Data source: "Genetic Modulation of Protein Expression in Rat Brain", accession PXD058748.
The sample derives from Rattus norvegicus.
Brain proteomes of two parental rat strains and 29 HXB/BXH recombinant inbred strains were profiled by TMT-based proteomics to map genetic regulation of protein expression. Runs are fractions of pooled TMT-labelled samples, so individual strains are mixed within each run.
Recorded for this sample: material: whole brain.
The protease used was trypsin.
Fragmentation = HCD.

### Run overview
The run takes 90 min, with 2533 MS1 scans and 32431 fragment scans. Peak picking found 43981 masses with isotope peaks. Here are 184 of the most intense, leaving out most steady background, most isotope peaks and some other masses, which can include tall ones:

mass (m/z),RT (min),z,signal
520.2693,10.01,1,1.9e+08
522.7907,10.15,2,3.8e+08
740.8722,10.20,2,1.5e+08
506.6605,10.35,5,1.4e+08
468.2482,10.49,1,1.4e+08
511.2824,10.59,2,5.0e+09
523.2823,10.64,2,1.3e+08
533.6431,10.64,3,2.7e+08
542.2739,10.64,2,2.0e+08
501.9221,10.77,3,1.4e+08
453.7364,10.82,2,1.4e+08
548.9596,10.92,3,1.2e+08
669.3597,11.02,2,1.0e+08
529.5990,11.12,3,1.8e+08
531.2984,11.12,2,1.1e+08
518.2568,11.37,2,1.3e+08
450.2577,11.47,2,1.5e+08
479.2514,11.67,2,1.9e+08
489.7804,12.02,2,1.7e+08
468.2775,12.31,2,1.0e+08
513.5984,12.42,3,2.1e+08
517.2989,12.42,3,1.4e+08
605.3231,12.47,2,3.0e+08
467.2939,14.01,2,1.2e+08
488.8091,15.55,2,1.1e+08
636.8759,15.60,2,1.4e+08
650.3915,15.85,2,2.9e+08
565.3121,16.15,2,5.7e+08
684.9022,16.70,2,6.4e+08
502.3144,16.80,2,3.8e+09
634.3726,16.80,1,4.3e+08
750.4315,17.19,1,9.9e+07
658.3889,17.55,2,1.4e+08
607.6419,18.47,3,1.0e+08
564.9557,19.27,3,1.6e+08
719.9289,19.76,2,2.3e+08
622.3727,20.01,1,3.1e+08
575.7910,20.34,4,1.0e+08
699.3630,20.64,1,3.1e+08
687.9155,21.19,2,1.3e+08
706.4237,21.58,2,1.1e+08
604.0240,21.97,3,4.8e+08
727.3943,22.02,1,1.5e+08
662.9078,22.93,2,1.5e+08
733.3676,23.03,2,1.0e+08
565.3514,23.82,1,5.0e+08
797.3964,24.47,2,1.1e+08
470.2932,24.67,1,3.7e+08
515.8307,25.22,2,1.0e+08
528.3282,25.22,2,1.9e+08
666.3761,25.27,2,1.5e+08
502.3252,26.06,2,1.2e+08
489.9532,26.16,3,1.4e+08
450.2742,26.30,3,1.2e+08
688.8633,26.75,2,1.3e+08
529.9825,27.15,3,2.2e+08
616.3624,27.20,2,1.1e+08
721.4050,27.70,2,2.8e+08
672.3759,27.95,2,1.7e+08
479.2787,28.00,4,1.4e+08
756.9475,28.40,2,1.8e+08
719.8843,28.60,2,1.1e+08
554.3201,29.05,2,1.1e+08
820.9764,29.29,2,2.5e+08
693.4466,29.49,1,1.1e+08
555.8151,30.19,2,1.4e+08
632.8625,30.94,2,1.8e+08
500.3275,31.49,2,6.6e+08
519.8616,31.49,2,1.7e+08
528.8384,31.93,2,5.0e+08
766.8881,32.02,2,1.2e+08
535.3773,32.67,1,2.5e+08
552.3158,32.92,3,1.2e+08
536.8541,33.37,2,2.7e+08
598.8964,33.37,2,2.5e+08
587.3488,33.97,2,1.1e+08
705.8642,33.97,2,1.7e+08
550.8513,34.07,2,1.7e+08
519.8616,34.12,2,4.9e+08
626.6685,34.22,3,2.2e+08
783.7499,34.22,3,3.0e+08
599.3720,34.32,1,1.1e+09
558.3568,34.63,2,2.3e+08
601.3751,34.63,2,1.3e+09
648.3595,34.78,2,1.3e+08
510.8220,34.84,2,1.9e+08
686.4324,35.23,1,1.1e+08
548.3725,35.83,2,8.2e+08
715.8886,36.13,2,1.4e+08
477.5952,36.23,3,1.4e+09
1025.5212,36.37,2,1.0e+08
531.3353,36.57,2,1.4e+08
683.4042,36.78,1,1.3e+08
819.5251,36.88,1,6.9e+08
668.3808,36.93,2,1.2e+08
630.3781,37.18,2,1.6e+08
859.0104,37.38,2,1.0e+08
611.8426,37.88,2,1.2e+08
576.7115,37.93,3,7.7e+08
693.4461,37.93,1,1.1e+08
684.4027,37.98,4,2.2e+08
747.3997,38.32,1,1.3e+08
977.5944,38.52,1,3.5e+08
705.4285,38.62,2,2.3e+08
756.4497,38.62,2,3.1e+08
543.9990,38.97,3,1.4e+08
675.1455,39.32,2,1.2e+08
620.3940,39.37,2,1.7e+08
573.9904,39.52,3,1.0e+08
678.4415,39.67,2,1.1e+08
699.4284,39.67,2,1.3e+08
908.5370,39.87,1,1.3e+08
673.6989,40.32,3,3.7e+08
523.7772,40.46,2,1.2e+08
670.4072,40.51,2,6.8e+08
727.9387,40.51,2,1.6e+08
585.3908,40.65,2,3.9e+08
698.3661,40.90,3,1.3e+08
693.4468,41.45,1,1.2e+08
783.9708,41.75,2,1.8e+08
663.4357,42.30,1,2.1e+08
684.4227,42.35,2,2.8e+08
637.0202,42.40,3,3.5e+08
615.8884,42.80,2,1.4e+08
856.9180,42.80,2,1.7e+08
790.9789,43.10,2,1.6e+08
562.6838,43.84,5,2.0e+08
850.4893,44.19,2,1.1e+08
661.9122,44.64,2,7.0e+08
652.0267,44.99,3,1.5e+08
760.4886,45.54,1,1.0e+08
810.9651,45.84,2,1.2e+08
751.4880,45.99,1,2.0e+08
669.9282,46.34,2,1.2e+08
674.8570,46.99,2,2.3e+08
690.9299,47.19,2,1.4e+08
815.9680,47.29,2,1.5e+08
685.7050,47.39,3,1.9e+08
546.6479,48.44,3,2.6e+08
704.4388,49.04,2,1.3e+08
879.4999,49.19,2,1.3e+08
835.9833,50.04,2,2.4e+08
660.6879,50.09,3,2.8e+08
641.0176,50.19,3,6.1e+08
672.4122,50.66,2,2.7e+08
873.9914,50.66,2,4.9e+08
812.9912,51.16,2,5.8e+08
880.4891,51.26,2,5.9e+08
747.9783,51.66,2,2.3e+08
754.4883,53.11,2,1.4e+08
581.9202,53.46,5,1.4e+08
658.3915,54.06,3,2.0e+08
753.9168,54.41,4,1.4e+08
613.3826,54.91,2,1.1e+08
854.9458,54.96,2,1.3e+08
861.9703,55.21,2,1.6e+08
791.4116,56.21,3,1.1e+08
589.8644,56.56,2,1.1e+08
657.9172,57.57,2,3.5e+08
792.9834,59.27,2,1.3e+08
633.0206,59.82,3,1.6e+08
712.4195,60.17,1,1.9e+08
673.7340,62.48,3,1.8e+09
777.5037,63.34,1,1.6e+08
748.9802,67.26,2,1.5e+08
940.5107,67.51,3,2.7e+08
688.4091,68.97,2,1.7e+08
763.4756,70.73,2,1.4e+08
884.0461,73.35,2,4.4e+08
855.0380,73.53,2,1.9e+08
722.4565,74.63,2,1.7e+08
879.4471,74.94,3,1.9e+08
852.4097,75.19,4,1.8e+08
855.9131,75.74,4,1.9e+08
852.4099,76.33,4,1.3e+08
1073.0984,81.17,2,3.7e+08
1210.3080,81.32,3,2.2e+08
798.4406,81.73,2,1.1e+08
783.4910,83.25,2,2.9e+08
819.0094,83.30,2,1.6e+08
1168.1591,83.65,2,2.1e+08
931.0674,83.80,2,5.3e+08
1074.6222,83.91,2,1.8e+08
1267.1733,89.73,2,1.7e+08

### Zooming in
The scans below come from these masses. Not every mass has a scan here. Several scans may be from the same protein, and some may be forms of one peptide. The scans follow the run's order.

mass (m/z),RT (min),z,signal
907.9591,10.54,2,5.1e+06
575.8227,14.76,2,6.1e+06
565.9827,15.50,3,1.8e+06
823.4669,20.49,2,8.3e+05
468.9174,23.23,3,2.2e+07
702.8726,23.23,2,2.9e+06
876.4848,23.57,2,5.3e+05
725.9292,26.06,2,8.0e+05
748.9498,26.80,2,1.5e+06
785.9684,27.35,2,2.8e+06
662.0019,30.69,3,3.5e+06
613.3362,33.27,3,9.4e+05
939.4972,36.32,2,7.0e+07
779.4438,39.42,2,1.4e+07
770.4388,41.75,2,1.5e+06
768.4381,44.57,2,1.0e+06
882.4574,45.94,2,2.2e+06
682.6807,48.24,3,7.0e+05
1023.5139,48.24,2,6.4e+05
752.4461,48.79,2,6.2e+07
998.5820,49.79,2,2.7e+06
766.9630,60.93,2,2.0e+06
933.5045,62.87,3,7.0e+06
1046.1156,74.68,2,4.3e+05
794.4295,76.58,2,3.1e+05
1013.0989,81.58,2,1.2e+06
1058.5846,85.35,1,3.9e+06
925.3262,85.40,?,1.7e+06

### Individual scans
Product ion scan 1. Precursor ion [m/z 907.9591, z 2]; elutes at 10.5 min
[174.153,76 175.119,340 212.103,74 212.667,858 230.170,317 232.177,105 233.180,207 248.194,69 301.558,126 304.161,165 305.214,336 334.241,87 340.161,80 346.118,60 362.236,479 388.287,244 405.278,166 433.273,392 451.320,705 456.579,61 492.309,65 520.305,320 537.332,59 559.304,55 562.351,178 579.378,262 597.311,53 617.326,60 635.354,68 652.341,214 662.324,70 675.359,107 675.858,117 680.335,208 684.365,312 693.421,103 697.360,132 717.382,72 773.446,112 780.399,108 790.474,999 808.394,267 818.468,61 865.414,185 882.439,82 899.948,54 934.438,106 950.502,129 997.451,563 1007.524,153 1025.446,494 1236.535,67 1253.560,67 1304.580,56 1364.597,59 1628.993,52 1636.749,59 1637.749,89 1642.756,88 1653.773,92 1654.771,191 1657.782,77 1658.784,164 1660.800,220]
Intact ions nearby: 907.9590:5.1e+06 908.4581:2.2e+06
Annotation:
| m/z | ion |
|---|---|
| 451.320 | y1 +K[+304.2071] |
| 579.378 | y2 +Q |
| 693.421 | y3 +N |
| 790.474 | y4 +P |
| 950.502 | y5 +C[+57.0215] |
| 1007.524 | y6 +G |
| 362.236 | b1 +[+304.2071]-G |
| 433.273 | b2 +A |
| 520.305 | b3 +S |
| 680.335 | b4 +C[+57.0215] |
| 808.394 | b5 +Q |
| 865.414 | b6 +G |
| 1025.446 | b7 +C[+57.0215] |
| 1236.535 | b9 +PN |
| 1364.597 | b10 +Q |
| 562.351 | y2-NH3 |
| 773.446 | y4-NH3 |
| 662.324 | b4-H2O |
| 334.241 | a1 |
| 405.278 | a2 |
| 492.309 | a3 |
| 652.341 | a4 |
| 780.399 | a5 |
| 997.451 | a7 |
| 212.103 | int(PN) |
| 340.161 | int(PNQ) |
| 346.118 | int(C[+57.0215]QG) |
| 305.214 | intact tag |
Best match: [+304.2071]-GASC[+57.0215]QGC[+57.0215]PNQK[+304.2071] (prob. 99%)
Source protein: Cytosolic Fe-S cluster assembly factor NUBP1 (Nubp1, Q5I0L4)

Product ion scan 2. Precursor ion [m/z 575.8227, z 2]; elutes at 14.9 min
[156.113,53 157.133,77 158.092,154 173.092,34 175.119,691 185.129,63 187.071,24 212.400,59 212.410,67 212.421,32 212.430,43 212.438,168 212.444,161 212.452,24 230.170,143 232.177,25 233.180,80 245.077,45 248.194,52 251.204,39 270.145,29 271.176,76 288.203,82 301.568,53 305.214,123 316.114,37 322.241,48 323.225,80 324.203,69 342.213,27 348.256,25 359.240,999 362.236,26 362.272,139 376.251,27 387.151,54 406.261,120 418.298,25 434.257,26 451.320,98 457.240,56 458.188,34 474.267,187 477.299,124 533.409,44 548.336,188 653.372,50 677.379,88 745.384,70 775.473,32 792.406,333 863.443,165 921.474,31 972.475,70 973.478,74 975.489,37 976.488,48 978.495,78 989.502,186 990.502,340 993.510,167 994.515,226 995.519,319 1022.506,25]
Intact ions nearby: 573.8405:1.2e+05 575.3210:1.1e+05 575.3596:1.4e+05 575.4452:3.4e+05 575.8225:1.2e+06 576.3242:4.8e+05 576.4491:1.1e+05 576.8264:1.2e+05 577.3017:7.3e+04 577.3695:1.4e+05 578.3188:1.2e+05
Annotation:
| m/z | ion |
|---|---|
| 175.119 | y1 +R |
| 288.203 | y2 +I |
| 359.240 | y3 +A |
| 474.267 | y4 +D |
| 745.384 | y7 +AAE |
| 406.261 | b1 +[+304.2071]-T |
| 477.299 | b2 +A |
| 548.336 | b3 +A |
| 677.379 | b4 +E |
| 792.406 | b5 +D |
| 863.443 | b6 +A |
| 158.092 | y1-NH3 |
| 271.176 | y2-NH3 |
| 342.213 | y3-NH3 |
| 457.240 | y4-NH3 |
| 157.133 | int(AI-CO) |
| 185.129 | int(AI) |
| 187.071 | int(DA) |
| 245.077 | int(ED) |
| 316.114 | int(AED) |
| 387.151 | int(AAED) |
| 305.214 | intact tag |
Best match: [+304.2071]-TAAEDAIR (prob. 99%)
Source protein: RNA-binding protein 4B (Rbm4b, Q64LC9)

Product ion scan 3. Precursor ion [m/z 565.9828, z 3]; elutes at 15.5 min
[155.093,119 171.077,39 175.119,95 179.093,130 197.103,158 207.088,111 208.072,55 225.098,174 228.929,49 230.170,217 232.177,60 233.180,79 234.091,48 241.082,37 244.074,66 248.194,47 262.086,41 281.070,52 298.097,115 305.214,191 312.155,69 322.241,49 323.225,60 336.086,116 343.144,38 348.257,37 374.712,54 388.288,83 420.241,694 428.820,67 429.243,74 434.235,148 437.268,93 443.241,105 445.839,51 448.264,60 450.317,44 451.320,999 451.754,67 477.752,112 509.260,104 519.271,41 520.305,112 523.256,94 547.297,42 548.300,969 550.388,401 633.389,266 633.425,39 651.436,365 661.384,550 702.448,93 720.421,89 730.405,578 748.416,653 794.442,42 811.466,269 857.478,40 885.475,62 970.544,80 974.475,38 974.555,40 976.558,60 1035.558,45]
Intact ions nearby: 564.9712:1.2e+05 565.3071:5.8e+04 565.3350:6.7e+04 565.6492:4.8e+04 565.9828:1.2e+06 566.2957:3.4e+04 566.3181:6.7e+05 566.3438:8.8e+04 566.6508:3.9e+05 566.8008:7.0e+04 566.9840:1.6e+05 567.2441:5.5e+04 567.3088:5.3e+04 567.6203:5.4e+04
Annotation:
| m/z | ion |
|---|---|
| 451.320 | y1 +K[+304.2071] |
| 550.388 | y2 +V |
| 651.436 | y3 +T |
| 811.466 | y4 +C[+57.0215] |
| 1035.558 | y6 +SH |
| 420.241 | b1 +[+304.2071]-D |
| 548.300 | b2 +Q |
| 661.384 | b3 +I |
| 748.416 | b4 +S |
| 885.475 | b5 +H |
| 443.241 | b5++ |
| 523.256 | b6++ +C[+57.0215] |
| 633.425 | y3-H2O |
| 794.442 | y4-NH3 |
| 730.405 | b4-H2O |
| 434.235 | b5-H2O++ |
| 520.305 | a2 |
| 633.389 | a3 |
| 720.421 | a4 |
| 857.478 | a5 |
| 197.103 | int(SH-CO) |
| 207.088 | int(SH-H2O) |
| 225.098 | int(SH) |
| 234.091 | int(C[+57.0215]T-CO) |
| 244.074 | int(C[+57.0215]T-H2O) |
| 262.086 | int(C[+57.0215]T) |
| 298.097 | int(HC[+57.0215]) |
| 305.214 | intact tag |
Best match: [+304.2071]-DQISHC[+57.0215]TVK[+304.2071] (prob. 99%)
Source protein: E3 ubiquitin-protein ligase TRIM9 (Trim9, Q91ZY8)

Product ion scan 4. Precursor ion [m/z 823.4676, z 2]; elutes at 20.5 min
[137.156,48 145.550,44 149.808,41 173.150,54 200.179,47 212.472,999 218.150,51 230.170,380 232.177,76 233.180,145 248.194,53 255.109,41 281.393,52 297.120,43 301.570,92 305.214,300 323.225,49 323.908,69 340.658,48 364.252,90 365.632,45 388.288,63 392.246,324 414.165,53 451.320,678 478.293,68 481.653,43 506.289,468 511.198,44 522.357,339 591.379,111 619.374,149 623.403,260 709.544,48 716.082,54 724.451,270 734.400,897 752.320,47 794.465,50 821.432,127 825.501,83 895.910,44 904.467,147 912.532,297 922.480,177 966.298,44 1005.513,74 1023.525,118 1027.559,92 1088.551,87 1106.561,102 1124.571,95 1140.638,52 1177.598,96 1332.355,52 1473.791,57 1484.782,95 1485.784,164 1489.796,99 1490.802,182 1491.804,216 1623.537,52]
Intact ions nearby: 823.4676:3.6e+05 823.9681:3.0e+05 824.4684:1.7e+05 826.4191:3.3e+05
Annotation:
| m/z | ion |
|---|---|
| 451.320 | y1 +K[+304.2071] |
| 522.357 | y2 +A |
| 623.403 | y3 +T |
| 724.451 | y4 +T |
| 825.501 | y5 +T |
| 912.532 | y6 +S |
| 1027.559 | y7 +D |
| 1140.638 | y8 +L |
| 392.246 | b1 +[+304.2071]-S |
| 506.289 | b2 +N |
| 619.374 | b3 +L |
| 734.400 | b4 +D |
| 821.432 | b5 +S |
| 922.480 | b6 +T |
| 1023.525 | b7 +T |
| 1124.571 | b8 +T |
| 904.467 | b6-H2O |
| 1005.513 | b7-H2O |
| 1106.561 | b8-H2O |
| 1177.598 | b9-H2O |
| 364.252 | a1 |
| 478.293 | a2 |
| 591.379 | a3 |
| 305.214 | intact tag |
Best match: [+304.2071]-SNLDSTTTAK[+304.2071] (prob. 99%)
Source protein: Transmembrane protein 271 (Tmem271, A0ABK0M7N6)

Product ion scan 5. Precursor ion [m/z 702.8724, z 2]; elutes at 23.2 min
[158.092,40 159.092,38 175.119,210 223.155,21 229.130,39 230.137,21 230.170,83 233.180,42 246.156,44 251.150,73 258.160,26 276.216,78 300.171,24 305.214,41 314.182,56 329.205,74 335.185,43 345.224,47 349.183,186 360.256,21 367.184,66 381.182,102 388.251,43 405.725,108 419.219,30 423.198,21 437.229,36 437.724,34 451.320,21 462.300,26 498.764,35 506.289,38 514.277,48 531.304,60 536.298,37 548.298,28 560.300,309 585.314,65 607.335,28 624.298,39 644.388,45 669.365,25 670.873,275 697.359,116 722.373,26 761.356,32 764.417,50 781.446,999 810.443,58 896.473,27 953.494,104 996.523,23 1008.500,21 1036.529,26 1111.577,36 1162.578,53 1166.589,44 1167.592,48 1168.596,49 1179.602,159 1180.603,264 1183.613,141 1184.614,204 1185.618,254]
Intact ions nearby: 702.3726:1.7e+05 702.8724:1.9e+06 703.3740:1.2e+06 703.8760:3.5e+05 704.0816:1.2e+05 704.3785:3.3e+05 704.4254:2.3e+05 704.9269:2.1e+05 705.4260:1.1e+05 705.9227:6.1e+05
Annotation:
| m/z | ion |
|---|---|
| 175.119 | y1 +R |
| 246.156 | y2 +A |
| 345.224 | y3 +V |
| 531.304 | y4 +W |
| 644.388 | y5 +L |
| 781.446 | y6 +H |
| 896.473 | y7 +D |
| 953.494 | y8 +G |
| 624.298 | b3 +[+304.2071]-M[+15.9949]GD |
| 761.356 | b4 +H |
| 381.182 | b4++ |
| 437.724 | b5++ +L |
| 158.092 | y1-NH3 |
| 229.130 | y2-NH3 |
| 514.277 | y4-NH3 |
| 314.182 | y5-NH3++ |
| 764.417 | y6-NH3 |
| 560.300 | b3-CH4SO |
| 697.359 | b4-CH4SO |
| 810.443 | b5-CH4SO |
| 996.523 | b6-CH4SO |
| 670.873 | prec-CH4SO++ |
| 423.198 | int(GDHL) |
| 437.229 | int(HLW) |
| 536.298 | int(HLWV) |
| 159.092 | immonium W |
| 305.214 | intact tag |
Best match: [+304.2071]-M[+15.9949]GDHLWVAR (prob. 99%)
Source protein: Glutamine synthetase (Glul, P09606)

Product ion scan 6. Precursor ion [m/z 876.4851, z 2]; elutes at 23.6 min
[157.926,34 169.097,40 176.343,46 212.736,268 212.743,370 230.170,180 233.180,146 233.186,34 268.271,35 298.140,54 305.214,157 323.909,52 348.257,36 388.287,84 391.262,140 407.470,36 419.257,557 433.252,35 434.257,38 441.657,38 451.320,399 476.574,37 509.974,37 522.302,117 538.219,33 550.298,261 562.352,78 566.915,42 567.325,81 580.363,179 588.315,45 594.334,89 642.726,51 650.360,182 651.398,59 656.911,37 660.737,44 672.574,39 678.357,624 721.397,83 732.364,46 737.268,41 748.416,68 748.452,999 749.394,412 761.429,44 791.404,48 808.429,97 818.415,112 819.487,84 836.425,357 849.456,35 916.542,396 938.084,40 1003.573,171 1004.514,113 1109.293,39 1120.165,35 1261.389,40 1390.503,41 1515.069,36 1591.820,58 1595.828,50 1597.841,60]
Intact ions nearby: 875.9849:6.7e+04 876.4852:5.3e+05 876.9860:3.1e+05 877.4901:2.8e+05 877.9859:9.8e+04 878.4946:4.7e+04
Annotation:
| m/z | ion |
|---|---|
| 451.320 | y1 +K[+304.2071] |
| 580.363 | y2 +E |
| 651.398 | y3 +A |
| 748.452 | y4 +P |
| 819.487 | y5 +A |
| 916.542 | y6 +P |
| 1003.573 | y7 +S |
| 419.257 | b1 +[+304.2071]-N |
| 550.298 | b2 +M |
| 678.357 | b3 +Q |
| 749.394 | b4 +A |
| 836.425 | b5 +S |
| 1004.514 | b7 +PA |
| 562.352 | y2-H2O |
| 732.364 | b4-NH3 |
| 818.415 | b5-H2O |
| 391.262 | a1 |
| 522.302 | a2 |
| 650.360 | a3 |
| 721.397 | a4 |
| 808.429 | a5 |
| 169.097 | int(PA) |
| 298.140 | int(PAE) |
| 305.214 | intact tag |
Best match: [+304.2071]-NMQASPAPAEK[+304.2071] (prob. 99%)
Source protein: Zinc phosphodiesterase ELAC protein 2 (Elac2, Q8CGS5)

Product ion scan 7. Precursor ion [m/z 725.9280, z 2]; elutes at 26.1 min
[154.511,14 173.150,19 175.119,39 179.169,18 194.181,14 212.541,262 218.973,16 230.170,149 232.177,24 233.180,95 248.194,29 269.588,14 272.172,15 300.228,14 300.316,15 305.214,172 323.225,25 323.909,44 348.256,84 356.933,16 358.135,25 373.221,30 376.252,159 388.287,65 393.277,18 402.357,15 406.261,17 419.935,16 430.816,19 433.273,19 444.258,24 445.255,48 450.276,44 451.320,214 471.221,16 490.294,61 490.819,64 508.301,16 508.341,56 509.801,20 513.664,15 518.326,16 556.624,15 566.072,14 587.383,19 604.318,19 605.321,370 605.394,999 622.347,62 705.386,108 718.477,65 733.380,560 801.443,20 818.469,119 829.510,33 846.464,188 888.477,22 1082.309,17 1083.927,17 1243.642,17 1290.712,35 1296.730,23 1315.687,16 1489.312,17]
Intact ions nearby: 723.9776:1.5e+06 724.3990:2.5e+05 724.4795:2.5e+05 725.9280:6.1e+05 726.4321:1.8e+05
Annotation:
| m/z | ion |
|---|---|
| 451.320 | y1 +K[+304.2071] |
| 508.341 | y2 +G |
| 605.394 | y3 +P |
| 718.477 | y4 +I |
| 376.252 | b1 +[+304.2071]-A |
| 490.294 | b2 +N |
| 605.321 | b3 +D |
| 733.380 | b4 +Q |
| 846.464 | b5 +I |
| 587.383 | y3-H2O |
| 829.510 | y5-NH3 |
| 348.256 | a1 |
| 705.386 | a4 |
| 818.469 | a5 |
| 358.135 | int(NDQ) |
| 471.221 | int(NDQI) |
| 305.214 | intact tag |
Best match: [+304.2071]-ANDQIPGK[+304.2071] (prob. 99%)
Source protein: Versican core protein (Fragments) (Vcan, Q9ERB4)

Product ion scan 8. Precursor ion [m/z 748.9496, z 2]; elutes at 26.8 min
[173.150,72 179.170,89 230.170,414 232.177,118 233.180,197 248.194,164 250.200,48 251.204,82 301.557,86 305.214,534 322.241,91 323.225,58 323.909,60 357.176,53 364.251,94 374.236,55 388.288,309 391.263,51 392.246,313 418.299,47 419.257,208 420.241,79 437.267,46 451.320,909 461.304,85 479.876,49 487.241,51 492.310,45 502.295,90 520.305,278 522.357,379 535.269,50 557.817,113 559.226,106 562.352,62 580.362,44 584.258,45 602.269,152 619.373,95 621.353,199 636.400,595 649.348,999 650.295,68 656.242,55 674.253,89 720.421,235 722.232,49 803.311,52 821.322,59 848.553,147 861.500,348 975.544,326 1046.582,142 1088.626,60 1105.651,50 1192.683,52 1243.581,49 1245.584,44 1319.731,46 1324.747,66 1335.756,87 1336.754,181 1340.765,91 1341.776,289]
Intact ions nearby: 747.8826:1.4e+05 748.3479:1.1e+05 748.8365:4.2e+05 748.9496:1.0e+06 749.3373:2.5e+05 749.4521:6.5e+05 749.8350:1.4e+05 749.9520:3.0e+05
Annotation:
| m/z | ion |
|---|---|
| 451.320 | y1 +K[+304.2071] |
| 522.357 | y2 +A |
| 636.400 | y3 +N |
| 848.553 | y5 +VI |
| 1105.651 | y7 +QE |
| 392.246 | b1 +[+304.2071]-S |
| 520.305 | b2 +Q |
| 649.348 | b3 +E |
| 861.500 | b5 +VI |
| 975.544 | b6 +N |
| 1046.582 | b7 +A |
| 619.373 | y3-NH3 |
| 1088.626 | y7-NH3 |
| 502.295 | b2-H2O |
| 364.251 | a1 |
| 492.310 | a2 |
| 621.353 | a3 |
| 357.176 | int(QEV) |
| 305.214 | intact tag |
Best match: [+304.2071]-SQEVINAK[+304.2071] (prob. 98%)
Source protein: Protein FAM110B (Fam110b, Q5BJX5)

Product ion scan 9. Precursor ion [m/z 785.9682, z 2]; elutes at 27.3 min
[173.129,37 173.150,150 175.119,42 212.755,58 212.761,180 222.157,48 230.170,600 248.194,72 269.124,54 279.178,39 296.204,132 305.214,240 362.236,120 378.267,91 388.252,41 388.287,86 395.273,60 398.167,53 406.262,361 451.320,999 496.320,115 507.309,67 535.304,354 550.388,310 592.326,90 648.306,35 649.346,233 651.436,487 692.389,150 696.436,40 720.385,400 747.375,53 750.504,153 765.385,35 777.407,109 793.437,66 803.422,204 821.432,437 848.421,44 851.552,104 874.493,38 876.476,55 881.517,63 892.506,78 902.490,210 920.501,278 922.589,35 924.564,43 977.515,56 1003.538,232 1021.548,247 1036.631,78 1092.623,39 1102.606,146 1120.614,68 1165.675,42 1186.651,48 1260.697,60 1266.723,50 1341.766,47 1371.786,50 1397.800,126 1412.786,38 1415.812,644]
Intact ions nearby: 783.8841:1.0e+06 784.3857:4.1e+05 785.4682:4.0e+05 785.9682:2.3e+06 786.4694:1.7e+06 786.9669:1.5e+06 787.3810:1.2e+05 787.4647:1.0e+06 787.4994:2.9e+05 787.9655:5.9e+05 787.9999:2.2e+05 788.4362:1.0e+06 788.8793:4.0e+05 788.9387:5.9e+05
Annotation:
| m/z | ion |
|---|---|
| 451.320 | y1 +K[+304.2071] |
| 550.388 | y2 +V |
| 651.436 | y3 +T |
| 750.504 | y4 +V |
| 851.552 | y5 +T |
| 922.589 | y6 +A |
| 1036.631 | y8 +GG |
| 1165.675 | y9 +E |
| 406.262 | b1 +[+304.2071]-T |
| 535.304 | b2 +E |
| 592.326 | b3 +G |
| 649.346 | b4 +G |
| 720.385 | b5 +A |
| 821.432 | b6 +T |
| 920.501 | b7 +V |
| 1021.548 | b8 +T |
| 1120.614 | b9 +V |
| 803.422 | b6-H2O |
| 902.490 | b7-H2O |
| 1003.538 | b8-H2O |
| 1102.606 | b9-H2O |
| 378.267 | a1 |
| 507.309 | a2 |
| 692.389 | a5 |
| 793.437 | a6 |
| 892.506 | a7 |
| 1092.623 | a9 |
| 305.214 | intact tag |
Best match: [+304.2071]-TEGGATVTVK[+304.2071] (prob. 99%)
Source protein: Myosin-4 (Myh4, Q29RW1)

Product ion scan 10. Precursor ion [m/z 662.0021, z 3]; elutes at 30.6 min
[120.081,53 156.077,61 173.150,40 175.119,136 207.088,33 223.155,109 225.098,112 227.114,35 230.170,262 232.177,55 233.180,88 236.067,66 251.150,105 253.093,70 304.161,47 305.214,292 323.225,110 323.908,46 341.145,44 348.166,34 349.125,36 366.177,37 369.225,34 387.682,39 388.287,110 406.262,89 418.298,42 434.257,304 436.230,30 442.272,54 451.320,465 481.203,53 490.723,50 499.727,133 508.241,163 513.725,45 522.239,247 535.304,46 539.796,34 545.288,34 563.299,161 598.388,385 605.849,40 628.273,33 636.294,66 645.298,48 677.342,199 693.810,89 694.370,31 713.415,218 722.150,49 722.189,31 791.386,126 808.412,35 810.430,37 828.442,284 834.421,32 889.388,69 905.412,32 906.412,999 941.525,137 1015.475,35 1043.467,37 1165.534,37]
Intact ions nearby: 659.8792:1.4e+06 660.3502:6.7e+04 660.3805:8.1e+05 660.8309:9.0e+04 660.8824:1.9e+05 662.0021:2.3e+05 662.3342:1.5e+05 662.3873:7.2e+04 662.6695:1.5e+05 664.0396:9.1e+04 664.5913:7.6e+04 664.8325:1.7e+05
Annotation:
| m/z | ion |
|---|---|
| 451.320 | y1 +K[+304.2071] |
| 598.388 | y2 +F |
| 713.415 | y3 +D |
| 828.442 | y4 +D |
| 941.525 | y5 +L |
| 539.796 | y6++ +H |
| 434.257 | b1 +[+304.2071]-E |
| 563.299 | b2 +E |
| 677.342 | b3 +N |
| 791.386 | b4 +N |
| 906.412 | b5 +D |
| 1043.467 | b6 +H |
| 522.239 | b6++ |
| 636.294 | b8++ +LD |
| 693.810 | b9++ +D |
| 810.430 | y4-H2O |
| 545.288 | b2-H2O |
| 889.388 | b5-NH3 |
| 513.725 | b6-NH3++ |
| 406.262 | a1 |
| 535.304 | a2 |
| 1015.475 | a6 |
| 223.155 | int(HL-CO) |
| 225.098 | int(DH-CO) |
| 251.150 | int(HL) |
| 253.093 | int(DH) |
| 366.177 | int(DHL) |
| 481.203 | int(DHLD) |
| 120.081 | immonium F |
| 305.214 | intact tag |
Best match: [+304.2071]-EENNDHLDDFK[+304.2071] (prob. 99%)
Source protein: Ubiquitin carboxyl-terminal hydrolase 8 (Usp8, D3ZN39)

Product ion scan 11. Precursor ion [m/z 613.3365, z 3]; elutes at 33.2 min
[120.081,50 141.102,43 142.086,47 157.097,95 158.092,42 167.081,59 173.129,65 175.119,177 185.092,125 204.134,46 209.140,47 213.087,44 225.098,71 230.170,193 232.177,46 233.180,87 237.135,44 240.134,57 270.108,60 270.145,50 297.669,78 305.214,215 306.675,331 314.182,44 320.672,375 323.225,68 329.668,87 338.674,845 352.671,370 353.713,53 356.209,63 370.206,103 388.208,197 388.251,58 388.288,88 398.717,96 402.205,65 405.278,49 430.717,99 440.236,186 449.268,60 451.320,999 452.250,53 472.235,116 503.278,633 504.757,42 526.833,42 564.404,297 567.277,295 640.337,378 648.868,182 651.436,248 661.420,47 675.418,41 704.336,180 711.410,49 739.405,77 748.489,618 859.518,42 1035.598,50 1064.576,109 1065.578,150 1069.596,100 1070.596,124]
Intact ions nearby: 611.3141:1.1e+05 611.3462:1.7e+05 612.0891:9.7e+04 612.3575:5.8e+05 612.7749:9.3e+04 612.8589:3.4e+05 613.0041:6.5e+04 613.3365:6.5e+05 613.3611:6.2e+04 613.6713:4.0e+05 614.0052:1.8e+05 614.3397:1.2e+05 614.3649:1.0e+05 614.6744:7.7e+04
Annotation:
| m/z | ion |
|---|---|
| 451.320 | y1 +K[+304.2071] |
| 564.404 | y2 +I |
| 651.436 | y3 +S |
| 748.489 | y4 +P |
| 1035.598 | y7 +GTE |
| 452.250 | b1 +[+304.2071]-M[+15.9949] |
| 567.277 | b2 +D |
| 704.336 | b3 +H |
| 352.671 | b3++ |
| 402.205 | b4++ +V |
| 430.717 | b5++ +G |
| 859.518 | y5-H2O |
| 503.278 | b2-CH4SO |
| 640.337 | b3-CH4SO |
| 739.405 | b4-CH4SO |
| 472.235 | b6-H2O++ |
| 305.214 | intact tag |
Best match: [+304.2071]-M[+15.9949]DHVGTEPSIK[+304.2071] (prob. 99%)
Source protein: Dolichyl-diphosphooligosaccharide--protein glycosyltransferase subunit 2 (Rpn2, P25235)

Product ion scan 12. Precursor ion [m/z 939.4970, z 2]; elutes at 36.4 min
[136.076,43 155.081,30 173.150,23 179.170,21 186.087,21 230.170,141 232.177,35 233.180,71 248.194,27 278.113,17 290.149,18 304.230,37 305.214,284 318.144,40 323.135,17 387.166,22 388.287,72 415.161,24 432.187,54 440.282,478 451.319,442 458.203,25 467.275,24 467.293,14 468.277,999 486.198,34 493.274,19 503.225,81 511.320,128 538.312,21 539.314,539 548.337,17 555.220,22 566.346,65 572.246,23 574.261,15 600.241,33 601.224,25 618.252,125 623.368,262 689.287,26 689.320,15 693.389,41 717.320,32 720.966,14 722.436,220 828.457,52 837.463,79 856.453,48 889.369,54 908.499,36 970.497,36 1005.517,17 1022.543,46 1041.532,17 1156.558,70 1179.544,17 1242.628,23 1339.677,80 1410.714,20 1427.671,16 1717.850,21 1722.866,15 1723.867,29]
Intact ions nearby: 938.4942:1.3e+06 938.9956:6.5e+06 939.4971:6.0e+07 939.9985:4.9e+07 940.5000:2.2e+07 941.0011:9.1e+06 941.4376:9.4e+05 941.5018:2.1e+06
Annotation:
| m/z | ion |
|---|---|
| 451.319 | y1 +K[+304.2071] |
| 566.346 | y2 +D |
| 623.368 | y3 +G |
| 722.436 | y4 +V |
| 837.463 | y5 +D |
| 908.499 | y6 +A |
| 1022.543 | y7 +N |
| 1242.628 | y9 +GY |
| 1339.677 | y10 +P |
| 1410.714 | y11 +A |
| 468.277 | b1 +[+304.2071]-Y |
| 539.314 | b2 +A |
| 693.389 | b4 +PG |
| 856.453 | b5 +Y |
| 970.497 | b6 +N |
| 1041.532 | b7 +A |
| 1156.558 | b8 +D |
| 1427.671 | b11 +VGD |
| 548.337 | y2-H2O |
| 1005.517 | y7-NH3 |
| 440.282 | a1 |
| 511.320 | a2 |
| 828.457 | a5 |
| 155.081 | int(PG) |
| 186.087 | int(NA) |
| 278.113 | int(YN) |
| 318.144 | int(PGY) |
| 432.187 | int(PGYN) |
| 503.225 | int(PGYNA) |
| 618.252 | int(PGYNAD) |
| 136.076 | immonium Y |
| 305.214 | intact tag |
Best match: [+304.2071]-YAPGYNADVGDK[+304.2071] (prob. 99%)
Source protein: NADH dehydrogenase [ubiquinone] 1 alpha subcomplex subunit 10, mitochondrial (Ndufa10, Q561S0)

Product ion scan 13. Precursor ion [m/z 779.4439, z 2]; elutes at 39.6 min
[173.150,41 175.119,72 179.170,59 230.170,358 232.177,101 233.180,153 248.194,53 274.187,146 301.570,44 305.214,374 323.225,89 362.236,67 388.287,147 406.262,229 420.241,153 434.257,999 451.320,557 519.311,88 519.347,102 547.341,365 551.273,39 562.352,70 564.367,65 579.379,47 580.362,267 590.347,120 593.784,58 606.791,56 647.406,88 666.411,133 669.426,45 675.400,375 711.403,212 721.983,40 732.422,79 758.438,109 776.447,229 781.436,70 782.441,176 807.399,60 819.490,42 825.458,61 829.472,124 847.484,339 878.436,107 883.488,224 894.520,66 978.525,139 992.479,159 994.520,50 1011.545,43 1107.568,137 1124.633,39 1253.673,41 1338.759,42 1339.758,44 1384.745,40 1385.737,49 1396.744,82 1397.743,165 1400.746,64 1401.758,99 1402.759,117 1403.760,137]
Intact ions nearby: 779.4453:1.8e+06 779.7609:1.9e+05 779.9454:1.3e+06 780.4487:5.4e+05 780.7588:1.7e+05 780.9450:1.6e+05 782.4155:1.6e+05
Annotation:
| m/z | ion |
|---|---|
| 451.320 | y1 +K[+304.2071] |
| 580.362 | y2 +E |
| 711.403 | y3 +M |
| 782.441 | y4 +A |
| 883.488 | y5 +T |
| 1011.545 | y6 +Q |
| 1124.633 | y7 +L |
| 434.257 | b1 +[+304.2071]-E |
| 547.341 | b2 +L |
| 675.400 | b3 +Q |
| 776.447 | b4 +T |
| 847.484 | b5 +A |
| 978.525 | b6 +M |
| 1107.568 | b7 +E |
| 562.352 | y2-H2O |
| 994.520 | y6-NH3 |
| 758.438 | b4-H2O |
| 829.472 | b5-H2O |
| 406.262 | a1 |
| 519.347 | a2 |
| 647.406 | a3 |
| 819.490 | a5 |
| 305.214 | intact tag |
Best match: [+304.2071]-ELQTAMEK[+304.2071] (prob. 99%)
Source protein: MAGUK p55 subfamily member 2 (Mpp2, D3ZAA9)

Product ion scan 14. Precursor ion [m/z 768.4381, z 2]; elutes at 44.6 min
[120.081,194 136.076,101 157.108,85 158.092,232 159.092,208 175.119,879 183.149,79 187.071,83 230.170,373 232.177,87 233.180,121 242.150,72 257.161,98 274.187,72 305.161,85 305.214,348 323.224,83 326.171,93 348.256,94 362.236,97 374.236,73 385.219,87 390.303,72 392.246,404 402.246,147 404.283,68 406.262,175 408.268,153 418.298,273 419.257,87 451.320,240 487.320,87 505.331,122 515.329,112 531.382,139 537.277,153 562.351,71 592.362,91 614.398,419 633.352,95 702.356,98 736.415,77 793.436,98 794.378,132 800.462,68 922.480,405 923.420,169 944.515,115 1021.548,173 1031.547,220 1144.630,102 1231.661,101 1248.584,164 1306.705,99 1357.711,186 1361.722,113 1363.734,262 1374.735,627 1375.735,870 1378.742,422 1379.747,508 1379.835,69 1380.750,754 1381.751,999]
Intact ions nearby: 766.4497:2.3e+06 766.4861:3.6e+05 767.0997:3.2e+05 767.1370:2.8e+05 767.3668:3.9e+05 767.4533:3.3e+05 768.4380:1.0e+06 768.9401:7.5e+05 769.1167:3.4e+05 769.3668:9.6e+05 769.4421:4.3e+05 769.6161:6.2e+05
Annotation:
| m/z | ion |
|---|---|
| 175.119 | y1 +R |
| 274.187 | y2 +V |
| 402.246 | y4 +GA |
| 515.329 | y5 +L |
| 614.398 | y6 +V |
| 800.462 | y8 +GE |
| 944.515 | y10 +GS |
| 1031.547 | y11 +S |
| 1144.630 | y12 +L |
| 392.246 | b1 +[+304.2071]-S |
| 505.331 | b2 +L |
| 592.362 | b3 +S |
| 736.415 | b5 +GS |
| 793.436 | b6 +G |
| 922.480 | b7 +E |
| 1021.548 | b8 +V |
| 157.108 | y1-H2O |
| 158.092 | y1-NH3 |
| 257.161 | y2-NH3 |
| 385.219 | y4-NH3 |
| 487.320 | b2-H2O |
| 242.150 | int(LGA) |
| 305.214 | intact tag |
Best match: [+304.2071]-SLSGSGEVLGAVR (prob. 99%)
Source protein: Bridge-like lipid transfer protein family member 3A (Bltp3a, A0A8I5ZTR4)

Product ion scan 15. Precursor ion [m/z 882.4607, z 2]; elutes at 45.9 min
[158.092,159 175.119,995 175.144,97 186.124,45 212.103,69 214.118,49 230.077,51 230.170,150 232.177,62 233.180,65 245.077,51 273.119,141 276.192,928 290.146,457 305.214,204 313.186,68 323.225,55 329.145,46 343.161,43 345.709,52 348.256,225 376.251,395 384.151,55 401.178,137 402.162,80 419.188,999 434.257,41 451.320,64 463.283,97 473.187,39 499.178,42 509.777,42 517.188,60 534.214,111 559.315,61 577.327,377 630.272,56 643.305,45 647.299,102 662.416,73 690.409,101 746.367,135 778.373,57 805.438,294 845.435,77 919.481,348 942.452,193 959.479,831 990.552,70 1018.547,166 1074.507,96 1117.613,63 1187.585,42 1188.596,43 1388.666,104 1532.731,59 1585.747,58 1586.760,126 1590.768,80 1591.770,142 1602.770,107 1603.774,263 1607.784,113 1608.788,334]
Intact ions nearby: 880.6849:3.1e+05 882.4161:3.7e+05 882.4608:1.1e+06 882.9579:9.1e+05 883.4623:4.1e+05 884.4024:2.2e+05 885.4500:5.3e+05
Annotation:
| m/z | ion |
|---|---|
| 175.119 | y1 +R |
| 290.146 | y2 +D |
| 419.188 | y3 +E |
| 534.214 | y4 +D |
| 647.299 | y5 +L |
| 746.367 | y6 +V |
| 845.435 | y7 +V |
| 959.479 | y8 +N |
| 1074.507 | y9 +D |
| 1187.585 | y10 +I |
| 1388.666 | y12 +SN |
| 376.251 | b1 +[+304.2071]-A |
| 463.283 | b2 +S |
| 577.327 | b3 +N |
| 690.409 | b4 +I |
| 805.438 | b5 +D |
| 919.481 | b6 +N |
| 1018.547 | b7 +V |
| 1117.613 | b8 +V |
| 158.092 | y1-NH3 |
| 273.119 | y2-NH3 |
| 401.178 | y3-H2O |
| 402.162 | y3-NH3 |
| 517.188 | y4-NH3 |
| 630.272 | y5-NH3 |
| 942.452 | y8-NH3 |
| 559.315 | b3-H2O |
| 348.256 | a1 |
| 662.416 | a4 |
| 990.552 | a7 |
| 186.124 | int(NV-CO) |
| 214.118 | int(NV) |
| 230.077 | int(DN) |
| 245.077 | int(DE) |
| 313.186 | int(NVV) |
| 329.145 | int(DNV) |
| 343.161 | int(NID) |
| 473.187 | int(LDED) |
| 305.214 | intact tag |
| 1188.596 | y10 M+1 |
Best match: [+304.2071]-ASNIDNVVLDEDR (prob. 99%)
Source protein: Transcription elongation factor SPT5 (Supt5h, A0A8I5ZR84)

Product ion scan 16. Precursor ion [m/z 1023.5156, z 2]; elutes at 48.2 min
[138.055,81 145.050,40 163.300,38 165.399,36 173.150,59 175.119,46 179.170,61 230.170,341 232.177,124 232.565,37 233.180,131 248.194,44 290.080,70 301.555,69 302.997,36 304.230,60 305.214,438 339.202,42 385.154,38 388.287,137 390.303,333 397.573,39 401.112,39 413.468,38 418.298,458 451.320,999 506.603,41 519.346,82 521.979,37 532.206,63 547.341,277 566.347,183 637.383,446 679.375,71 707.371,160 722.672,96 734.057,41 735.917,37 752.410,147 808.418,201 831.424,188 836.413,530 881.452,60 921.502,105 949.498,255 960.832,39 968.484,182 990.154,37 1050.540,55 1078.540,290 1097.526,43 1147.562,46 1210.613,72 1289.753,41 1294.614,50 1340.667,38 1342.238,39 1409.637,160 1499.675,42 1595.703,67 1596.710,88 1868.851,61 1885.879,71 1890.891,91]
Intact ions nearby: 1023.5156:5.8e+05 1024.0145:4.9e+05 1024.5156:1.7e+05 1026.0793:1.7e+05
Annotation:
| m/z | ion |
|---|---|
| 451.320 | y1 +K[+304.2071] |
| 566.347 | y2 +D |
| 637.383 | y3 +A |
| 752.410 | y4 +D |
| 881.452 | y5 +E |
| 968.484 | y6 +S |
| 1097.526 | y7 +E |
| 1210.613 | y8 +L |
| 1499.675 | y10 +C[+57.0215]E |
| 418.298 | b1 +[+304.2071]-L |
| 547.341 | b2 +E |
| 707.371 | b3 +C[+57.0215] |
| 836.413 | b4 +E |
| 949.498 | b5 +L |
| 1078.540 | b6 +E |
| 1294.614 | b8 +SE |
| 1409.637 | b9 +D |
| 1595.703 | b11 +AD |
| 1147.562 | b7-H2O |
| 390.303 | a1 |
| 519.346 | a2 |
| 679.375 | a3 |
| 808.418 | a4 |
| 921.502 | a5 |
| 1050.540 | a6 |
| 290.080 | int(EC[+57.0215]) |
| 532.206 | int(EC[+57.0215]EL) |
| 305.214 | intact tag |
| 1596.710 | b11 M+1 |
Best match: [+304.2071]-LEC[+57.0215]ELESEDADK[+304.2071] (prob. 99%)
Source protein: MIA SH3 domain ER export factor 3 (Mia3, A0ABK0LMS4)

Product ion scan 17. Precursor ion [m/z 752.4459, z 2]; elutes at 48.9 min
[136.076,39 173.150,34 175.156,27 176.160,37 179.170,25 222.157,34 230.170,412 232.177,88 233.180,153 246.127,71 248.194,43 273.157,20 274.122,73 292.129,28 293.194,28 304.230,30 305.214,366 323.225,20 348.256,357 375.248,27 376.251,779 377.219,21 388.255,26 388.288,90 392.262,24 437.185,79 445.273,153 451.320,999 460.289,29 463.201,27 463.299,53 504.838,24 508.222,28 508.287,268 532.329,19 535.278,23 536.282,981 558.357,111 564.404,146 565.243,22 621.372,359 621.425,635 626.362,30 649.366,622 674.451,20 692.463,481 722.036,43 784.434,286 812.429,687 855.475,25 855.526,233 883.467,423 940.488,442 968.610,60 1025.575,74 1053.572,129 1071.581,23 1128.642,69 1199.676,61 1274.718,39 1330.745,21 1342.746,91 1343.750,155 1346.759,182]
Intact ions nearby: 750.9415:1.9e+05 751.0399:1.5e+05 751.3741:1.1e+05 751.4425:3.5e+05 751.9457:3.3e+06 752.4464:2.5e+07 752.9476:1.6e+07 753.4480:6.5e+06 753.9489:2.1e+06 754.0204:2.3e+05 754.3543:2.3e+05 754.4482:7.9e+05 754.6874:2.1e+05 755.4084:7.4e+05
Annotation:
| m/z | ion |
|---|---|
| 451.320 | y1 +K[+304.2071] |
| 564.404 | y2 +I |
| 621.425 | y3 +G |
| 692.463 | y4 +A |
| 855.526 | y5 +Y |
| 968.610 | y6 +L |
| 1128.642 | y7 +C[+57.0215] |
| 376.251 | b1 +[+304.2071]-A |
| 536.282 | b2 +C[+57.0215] |
| 649.366 | b3 +L |
| 812.429 | b4 +Y |
| 883.467 | b5 +A |
| 940.488 | b6 +G |
| 1053.572 | b7 +I |
| 674.451 | y4-H2O |
| 348.256 | a1 |
| 508.287 | a2 |
| 621.372 | a3 |
| 784.434 | a4 |
| 855.475 | a5 |
| 1025.575 | a7 |
| 246.127 | int(C[+57.0215]L-CO) |
| 274.122 | int(C[+57.0215]L) |
| 292.129 | int(YAG) |
| 437.185 | int(C[+57.0215]LY) |
| 508.222 | int(C[+57.0215]LYA) |
| 136.076 | immonium Y |
| 305.214 | intact tag |
Best match: [+304.2071]-AC[+57.0215]LYAGIK[+304.2071] (prob. 99%)
Source protein: Glutamine synthetase (Glul, P09606)

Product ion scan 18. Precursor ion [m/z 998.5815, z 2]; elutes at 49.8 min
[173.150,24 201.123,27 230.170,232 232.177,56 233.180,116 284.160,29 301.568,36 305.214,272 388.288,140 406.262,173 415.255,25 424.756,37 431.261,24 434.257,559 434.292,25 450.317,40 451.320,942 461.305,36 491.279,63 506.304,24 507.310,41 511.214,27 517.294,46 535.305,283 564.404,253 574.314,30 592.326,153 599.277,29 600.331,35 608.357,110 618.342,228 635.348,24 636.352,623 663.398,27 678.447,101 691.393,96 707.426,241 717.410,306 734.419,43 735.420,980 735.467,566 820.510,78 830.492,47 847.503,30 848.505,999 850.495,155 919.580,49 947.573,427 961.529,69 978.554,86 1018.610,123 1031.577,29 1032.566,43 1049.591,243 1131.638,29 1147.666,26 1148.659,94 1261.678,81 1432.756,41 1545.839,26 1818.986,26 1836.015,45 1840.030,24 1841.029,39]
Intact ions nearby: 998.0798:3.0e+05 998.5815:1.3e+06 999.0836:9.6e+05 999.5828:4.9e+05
Annotation:
| m/z | ion |
|---|---|
| 451.320 | y1 +K[+304.2071] |
| 564.404 | y2 +I |
| 678.447 | y3 +N |
| 735.467 | y4 +G |
| 850.495 | y5 +D |
| 978.554 | y6 +Q |
| 1049.591 | y7 +A |
| 1148.659 | y8 +V |
| 434.257 | b1 +[+304.2071]-E |
| 535.305 | b2 +T |
| 636.352 | b3 +T |
| 735.420 | b4 +V |
| 848.505 | b5 +L |
| 947.573 | b6 +V |
| 1018.610 | b7 +A |
| 1432.756 | b11 |
| 1545.839 | b12 +I |
| 434.292 | y1-NH3 |
| 961.529 | y6-NH3 |
| 1031.577 | y7-H2O |
| 1032.566 | y7-NH3 |
| 1131.638 | y8-NH3 |
| 517.294 | b2-H2O |
| 618.342 | b3-H2O |
| 717.410 | b4-H2O |
| 830.492 | b5-H2O |
| 406.262 | a1 |
| 507.310 | a2 |
| 608.357 | a3 |
| 707.426 | a4 |
| 820.510 | a5 |
| 919.580 | a6 |
| 201.123 | int(TV) |
| 415.255 | int(TTVL) |
| 305.214 | intact tag |
Best match: [+304.2071]-ETTVLVAQDGNIK[+304.2071] (prob. 99%)
Source protein: Versican core protein (Fragments) (Vcan, Q9ERB4)

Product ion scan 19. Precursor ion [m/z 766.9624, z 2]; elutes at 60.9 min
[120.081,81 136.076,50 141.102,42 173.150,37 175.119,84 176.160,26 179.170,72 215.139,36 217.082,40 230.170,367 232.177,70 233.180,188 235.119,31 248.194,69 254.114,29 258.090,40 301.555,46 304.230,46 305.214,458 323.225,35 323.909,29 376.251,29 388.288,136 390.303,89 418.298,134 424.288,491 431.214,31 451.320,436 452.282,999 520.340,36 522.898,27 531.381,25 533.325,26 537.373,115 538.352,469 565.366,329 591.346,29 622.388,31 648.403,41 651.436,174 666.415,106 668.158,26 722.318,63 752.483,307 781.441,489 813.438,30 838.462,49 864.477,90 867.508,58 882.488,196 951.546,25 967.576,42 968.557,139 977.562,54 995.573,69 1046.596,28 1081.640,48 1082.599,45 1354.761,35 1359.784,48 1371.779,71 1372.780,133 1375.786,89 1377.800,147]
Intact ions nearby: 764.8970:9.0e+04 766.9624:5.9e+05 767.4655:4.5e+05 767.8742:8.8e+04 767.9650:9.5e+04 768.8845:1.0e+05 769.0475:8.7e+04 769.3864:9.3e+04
Annotation:
| m/z | ion |
|---|---|
| 451.320 | y1 +K[+304.2071] |
| 538.352 | y2 +S |
| 651.436 | y3 +L |
| 752.483 | y4 +T |
| 867.508 | y5 +D |
| 968.557 | y6 +T |
| 1081.640 | y7 +I |
| 452.282 | b1 +[+304.2071]-F |
| 565.366 | b2 +I |
| 666.415 | b3 +T |
| 781.441 | b4 +D |
| 882.488 | b5 +T |
| 995.573 | b6 +L |
| 1082.599 | b7 +S |
| 520.340 | y2-H2O |
| 648.403 | b3-H2O |
| 864.477 | b5-H2O |
| 977.562 | b6-H2O |
| 424.288 | a1 |
| 537.373 | a2 |
| 967.576 | a6 |
| 215.139 | int(IT) |
| 217.082 | int(TD) |
| 431.214 | int(ITDT) |
| 120.081 | immonium F |
| 305.214 | intact tag |
Best match: [+304.2071]-FITDTLSK[+304.2071] (prob. 99%)
Source protein: DNA polymerase beta (Polb, P06766)

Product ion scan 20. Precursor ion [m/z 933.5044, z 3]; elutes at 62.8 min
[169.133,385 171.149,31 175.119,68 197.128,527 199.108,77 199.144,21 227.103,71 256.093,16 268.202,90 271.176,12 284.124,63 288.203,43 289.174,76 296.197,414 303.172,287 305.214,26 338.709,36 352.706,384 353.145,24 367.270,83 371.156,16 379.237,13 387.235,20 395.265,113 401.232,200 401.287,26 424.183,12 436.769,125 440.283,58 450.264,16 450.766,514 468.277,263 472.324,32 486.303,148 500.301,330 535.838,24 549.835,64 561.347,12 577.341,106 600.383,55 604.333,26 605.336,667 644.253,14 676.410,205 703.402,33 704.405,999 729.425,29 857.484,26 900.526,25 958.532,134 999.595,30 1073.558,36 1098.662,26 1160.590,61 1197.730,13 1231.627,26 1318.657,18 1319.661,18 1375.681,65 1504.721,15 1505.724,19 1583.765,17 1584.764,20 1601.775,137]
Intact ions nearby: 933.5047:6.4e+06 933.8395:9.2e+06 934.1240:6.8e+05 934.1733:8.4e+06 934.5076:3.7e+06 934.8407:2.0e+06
Annotation:
| m/z | ion |
|---|---|
| 175.119 | y1 +R |
| 288.203 | y2 +L |
| 401.287 | y3 +I |
| 472.324 | y4 +A |
| 600.383 | y5 +Q |
| 729.425 | y6 +E |
| 857.484 | y7 +Q |
| 958.532 | y8 +T |
| 1073.558 | y9 +D |
| 1160.590 | y10 +S |
| 1231.627 | y11 +A |
| 1318.657 | y12 +S |
| 1375.681 | y13 +G |
| 1504.721 | y14 +E |
| 1601.775 | y15 +P |
| 468.277 | b1 +[+304.2071]-Y |
| 605.336 | b2 +H |
| 303.172 | b2++ |
| 704.405 | b3 +V |
| 352.706 | b3++ |
| 401.232 | b4++ +P |
| 900.526 | b5 +V |
| 450.766 | b5++ |
| 999.595 | b6 +V |
| 500.301 | b6++ |
| 1098.662 | b7 +V |
| 549.835 | b7++ |
| 1197.730 | b8 +V |
| 271.176 | y2-NH3 |
| 1583.765 | y15-H2O |
| 440.283 | a1 |
| 577.341 | a2 |
| 676.410 | a3 |
| 169.133 | int(VP-CO) |
| 171.149 | int(VV-CO) |
| 197.128 | int(VP) |
| 199.108 | int(PE-CO) |
| 199.144 | int(VV) |
| 227.103 | int(PE) |
| 284.124 | int(PEG) |
| 296.197 | int(VPV) |
| 371.156 | int(PEGS) |
| 395.265 | int(VPVV) |
| 305.214 | intact tag |
| 1319.661 | y12 M+1 |
| 1505.724 | y14 M+1 |
| 1584.764 | y15-H2O M+1 |
Best match: [+304.2071]-YHVPVVVVPEGSASDTQEQAILR (prob. 99%)
Source protein: Dolichyl-diphosphooligosaccharide--protein glycosyltransferase subunit 2 (Rpn2, P25235)

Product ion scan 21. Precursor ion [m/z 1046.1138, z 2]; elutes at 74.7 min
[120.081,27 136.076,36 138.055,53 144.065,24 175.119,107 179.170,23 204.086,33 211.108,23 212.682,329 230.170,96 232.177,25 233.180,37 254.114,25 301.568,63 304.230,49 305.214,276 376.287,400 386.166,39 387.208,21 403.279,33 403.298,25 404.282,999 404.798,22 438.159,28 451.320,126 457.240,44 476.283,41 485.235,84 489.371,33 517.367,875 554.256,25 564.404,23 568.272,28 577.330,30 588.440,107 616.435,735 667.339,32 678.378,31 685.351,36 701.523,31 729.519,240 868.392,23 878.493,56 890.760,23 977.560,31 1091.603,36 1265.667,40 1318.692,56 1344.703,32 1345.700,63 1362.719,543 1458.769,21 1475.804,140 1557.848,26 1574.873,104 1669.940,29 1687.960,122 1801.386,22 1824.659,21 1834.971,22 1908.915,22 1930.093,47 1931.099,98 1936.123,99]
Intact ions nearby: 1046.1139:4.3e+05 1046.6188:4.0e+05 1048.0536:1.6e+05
Annotation:
| m/z | ion |
|---|---|
| 175.119 | y1 +R |
| 476.283 | y4 +STI |
| 577.330 | y5 +T |
| 678.378 | y6 +T |
| 878.493 | y8 +SI |
| 977.560 | y9 +V |
| 1091.603 | y10 +N |
| 1265.667 | y12 +SS |
| 1362.719 | y13 +P |
| 1475.804 | y14 +I |
| 1574.873 | y15 +V |
| 1687.960 | y16 +L |
| 404.282 | b1 +[+304.2071]-V |
| 517.367 | b2 +L |
| 616.435 | b3 +V |
| 729.519 | b4 +I |
| 1344.703 | y13-H2O |
| 1345.700 | y13-NH3 |
| 1458.769 | y14-NH3 |
| 1557.848 | y15-NH3 |
| 1669.940 | y16-H2O |
| 376.287 | a1 |
| 489.371 | a2 |
| 588.440 | a3 |
| 701.523 | a4 |
| 386.166 | int(PSSN) |
| 485.235 | int(PSSNV) |
| 305.214 | intact tag |
Best match: [+304.2071]-VLVIPSSNVSITTSTIR (prob. 90%)
Source protein: RCG44159 (Fam8a1, A6J712)

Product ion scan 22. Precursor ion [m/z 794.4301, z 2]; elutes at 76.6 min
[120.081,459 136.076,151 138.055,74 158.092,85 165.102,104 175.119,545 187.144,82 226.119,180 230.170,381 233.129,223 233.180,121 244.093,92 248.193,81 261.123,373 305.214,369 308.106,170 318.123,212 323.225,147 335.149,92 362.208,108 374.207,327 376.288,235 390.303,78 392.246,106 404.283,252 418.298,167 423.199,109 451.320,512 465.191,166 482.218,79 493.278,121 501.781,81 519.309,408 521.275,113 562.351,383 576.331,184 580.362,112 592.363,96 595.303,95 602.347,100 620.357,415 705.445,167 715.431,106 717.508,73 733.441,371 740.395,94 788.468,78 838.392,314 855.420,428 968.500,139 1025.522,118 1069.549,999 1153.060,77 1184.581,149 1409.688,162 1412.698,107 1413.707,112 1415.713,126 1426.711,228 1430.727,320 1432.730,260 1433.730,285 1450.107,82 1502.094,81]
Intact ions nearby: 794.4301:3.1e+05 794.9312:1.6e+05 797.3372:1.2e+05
Annotation:
| m/z | ion |
|---|---|
| 175.119 | y1 +R |
| 335.149 | y2 +C[+57.0215] |
| 482.218 | y3 +F |
| 595.303 | y4 +L |
| 855.420 | y6 +PY |
| 968.500 | y7 +I |
| 1069.549 | y8 +T |
| 1184.581 | y9 +D |
| 404.283 | b1 +[+304.2071]-V |
| 519.309 | b2 +D |
| 620.357 | b3 +T |
| 733.441 | b4 +I |
| 158.092 | y1-NH3 |
| 318.123 | y2-NH3 |
| 465.191 | y3-NH3 |
| 838.392 | y6-NH3 |
| 602.347 | b3-H2O |
| 715.431 | b4-H2O |
| 376.288 | a1 |
| 592.363 | a3 |
| 705.445 | a4 |
| 233.129 | int(PY-CO) |
| 261.123 | int(PY) |
| 308.106 | int(FC[+57.0215]) |
| 374.207 | int(IPY) |
| 521.275 | int(PYLF) |
| 120.081 | immonium F |
| 136.076 | immonium Y |
| 305.214 | intact tag |
Best match: [+304.2071]-VDTIPYLFC[+57.0215]R (prob. 99%)
Source protein: Astrotactin-2 (Astn2, A0A096MK06)

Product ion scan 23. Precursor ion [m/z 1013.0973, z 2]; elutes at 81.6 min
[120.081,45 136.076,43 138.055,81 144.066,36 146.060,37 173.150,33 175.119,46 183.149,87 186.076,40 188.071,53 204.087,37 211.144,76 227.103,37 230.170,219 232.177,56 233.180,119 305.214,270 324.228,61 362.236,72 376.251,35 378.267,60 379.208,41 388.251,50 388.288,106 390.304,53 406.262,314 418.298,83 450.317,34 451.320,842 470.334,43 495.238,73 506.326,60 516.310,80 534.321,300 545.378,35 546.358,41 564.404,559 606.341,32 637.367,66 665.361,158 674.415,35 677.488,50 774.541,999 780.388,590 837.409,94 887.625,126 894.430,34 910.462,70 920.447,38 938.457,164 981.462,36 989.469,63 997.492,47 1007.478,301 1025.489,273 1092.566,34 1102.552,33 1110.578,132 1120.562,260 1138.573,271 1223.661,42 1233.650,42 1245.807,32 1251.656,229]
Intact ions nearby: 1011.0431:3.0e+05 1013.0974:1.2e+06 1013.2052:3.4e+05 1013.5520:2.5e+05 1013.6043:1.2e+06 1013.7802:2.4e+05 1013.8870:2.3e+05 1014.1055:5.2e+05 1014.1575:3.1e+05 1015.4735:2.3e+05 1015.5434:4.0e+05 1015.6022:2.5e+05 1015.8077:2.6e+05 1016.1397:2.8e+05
Annotation:
| m/z | ion |
|---|---|
| 451.320 | y1 +K[+304.2071] |
| 564.404 | y2 +L |
| 677.488 | y3 +I |
| 774.541 | y4 +P |
| 887.625 | y5 +L |
| 1245.807 | y9 |
| 406.262 | b1 +[+304.2071]-T |
| 534.321 | b2 +Q |
| 665.361 | b3 +M |
| 780.388 | b4 +D |
| 837.409 | b5 +G |
| 938.457 | b6 +T |
| 1025.489 | b7 +S |
| 1138.573 | b8 +L |
| 1251.656 | b9 +L |
| 516.310 | b2-H2O |
| 920.447 | b6-H2O |
| 1007.478 | b7-H2O |
| 1120.562 | b8-H2O |
| 1233.650 | b9-H2O |
| 378.267 | a1 |
| 506.326 | a2 |
| 637.367 | a3 |
| 910.462 | a6 |
| 997.492 | a7 |
| 1110.578 | a8 |
| 1223.661 | a9 |
| 183.149 | int(LP-CO) |
| 211.144 | int(LP) |
| 324.228 | int(LLP) |
| 305.214 | intact tag |
Best match: [+304.2071]-TQMDGTSLLPILK[+304.2071] (prob. 99%)
Source protein: N-acetylglucosamine-6-sulfatase (Gns, Q32KJ5)

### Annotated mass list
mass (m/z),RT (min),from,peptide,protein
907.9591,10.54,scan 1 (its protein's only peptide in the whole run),[+304.2071]-GASC[+57.0215]QGC[+57.0215]PNQK[+304.2071],Nubp1 (rests on one peptide)
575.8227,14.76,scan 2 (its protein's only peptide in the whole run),[+304.2071]-TAAEDAIR,Rbm4b (rests on one peptide)
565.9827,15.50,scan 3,[+304.2071]-DQISHC[+57.0215]TVK[+304.2071],Trim9
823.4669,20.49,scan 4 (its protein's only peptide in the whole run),[+304.2071]-SNLDSTTTAK[+304.2071],Tmem271 (rests on one peptide)
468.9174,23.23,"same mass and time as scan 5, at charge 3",[+304.2071]-M[+15.9949]GDHLWVAR,Glul
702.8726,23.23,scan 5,[+304.2071]-M[+15.9949]GDHLWVAR,Glul
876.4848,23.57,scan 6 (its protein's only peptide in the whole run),[+304.2071]-NMQASPAPAEK[+304.2071],Elac2 (rests on one peptide)
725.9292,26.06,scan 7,[+304.2071]-ANDQIPGK[+304.2071],Vcan
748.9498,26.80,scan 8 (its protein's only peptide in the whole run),[+304.2071]-SQEVINAK[+304.2071],Fam110b (rests on one peptide)
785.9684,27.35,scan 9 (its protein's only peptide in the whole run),[+304.2071]-TEGGATVTVK[+304.2071],Myh4 (rests on one peptide)
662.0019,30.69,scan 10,[+304.2071]-EENNDHLDDFK[+304.2071],Usp8
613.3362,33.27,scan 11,[+304.2071]-M[+15.9949]DHVGTEPSIK[+304.2071],Rpn2
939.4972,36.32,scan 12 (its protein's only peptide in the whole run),[+304.2071]-YAPGYNADVGDK[+304.2071],Ndufa10 (rests on one peptide)
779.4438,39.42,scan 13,[+304.2071]-ELQTAMEK[+304.2071],Mpp2
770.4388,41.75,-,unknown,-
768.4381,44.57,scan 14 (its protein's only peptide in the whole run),[+304.2071]-SLSGSGEVLGAVR,Bltp3a (rests on one peptide)
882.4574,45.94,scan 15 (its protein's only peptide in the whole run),[+304.2071]-ASNIDNVVLDEDR,Supt5h (rests on one peptide)
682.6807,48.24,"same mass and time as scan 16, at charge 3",[+304.2071]-LEC[+57.0215]ELESEDADK[+304.2071],Mia3
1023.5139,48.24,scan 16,[+304.2071]-LEC[+57.0215]ELESEDADK[+304.2071],Mia3
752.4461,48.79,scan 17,[+304.2071]-AC[+57.0215]LYAGIK[+304.2071],Glul
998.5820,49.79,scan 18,[+304.2071]-ETTVLVAQDGNIK[+304.2071],Vcan
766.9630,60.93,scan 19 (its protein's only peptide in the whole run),[+304.2071]-FITDTLSK[+304.2071],Polb (rests on one peptide)
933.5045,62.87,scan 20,[+304.2071]-YHVPVVVVPEGSASDTQEQAILR,Rpn2
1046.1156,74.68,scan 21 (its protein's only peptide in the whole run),[+304.2071]-VLVIPSSNVSITTSTIR,Fam8a1 (rests on one peptide)
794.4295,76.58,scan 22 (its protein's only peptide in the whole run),[+304.2071]-VDTIPYLFC[+57.0215]R,Astn2 (rests on one peptide)
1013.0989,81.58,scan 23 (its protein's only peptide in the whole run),[+304.2071]-TQMDGTSLLPILK[+304.2071],Gns (rests on one peptide)
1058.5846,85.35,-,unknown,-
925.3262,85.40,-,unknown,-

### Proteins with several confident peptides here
- Scans 5 and 17: 2 peptides of Glutamine synthetase (Glul, P09606). These scans cover residues 182-189 and 214-222 of its 373 residues.
- Scans 7 and 18: 2 peptides of Versican core protein (Fragments) (Vcan, Q9ERB4). These scans cover residues 80-92 and 2281-2288 of its 2738 residues.
- Scans 11 and 20: 2 peptides of Dolichyl-diphosphooligosaccharide--protein glycosyltransferase subunit 2 (Rpn2, P25235). These scans cover residues 219-229 and 267-289 of its 631 residues.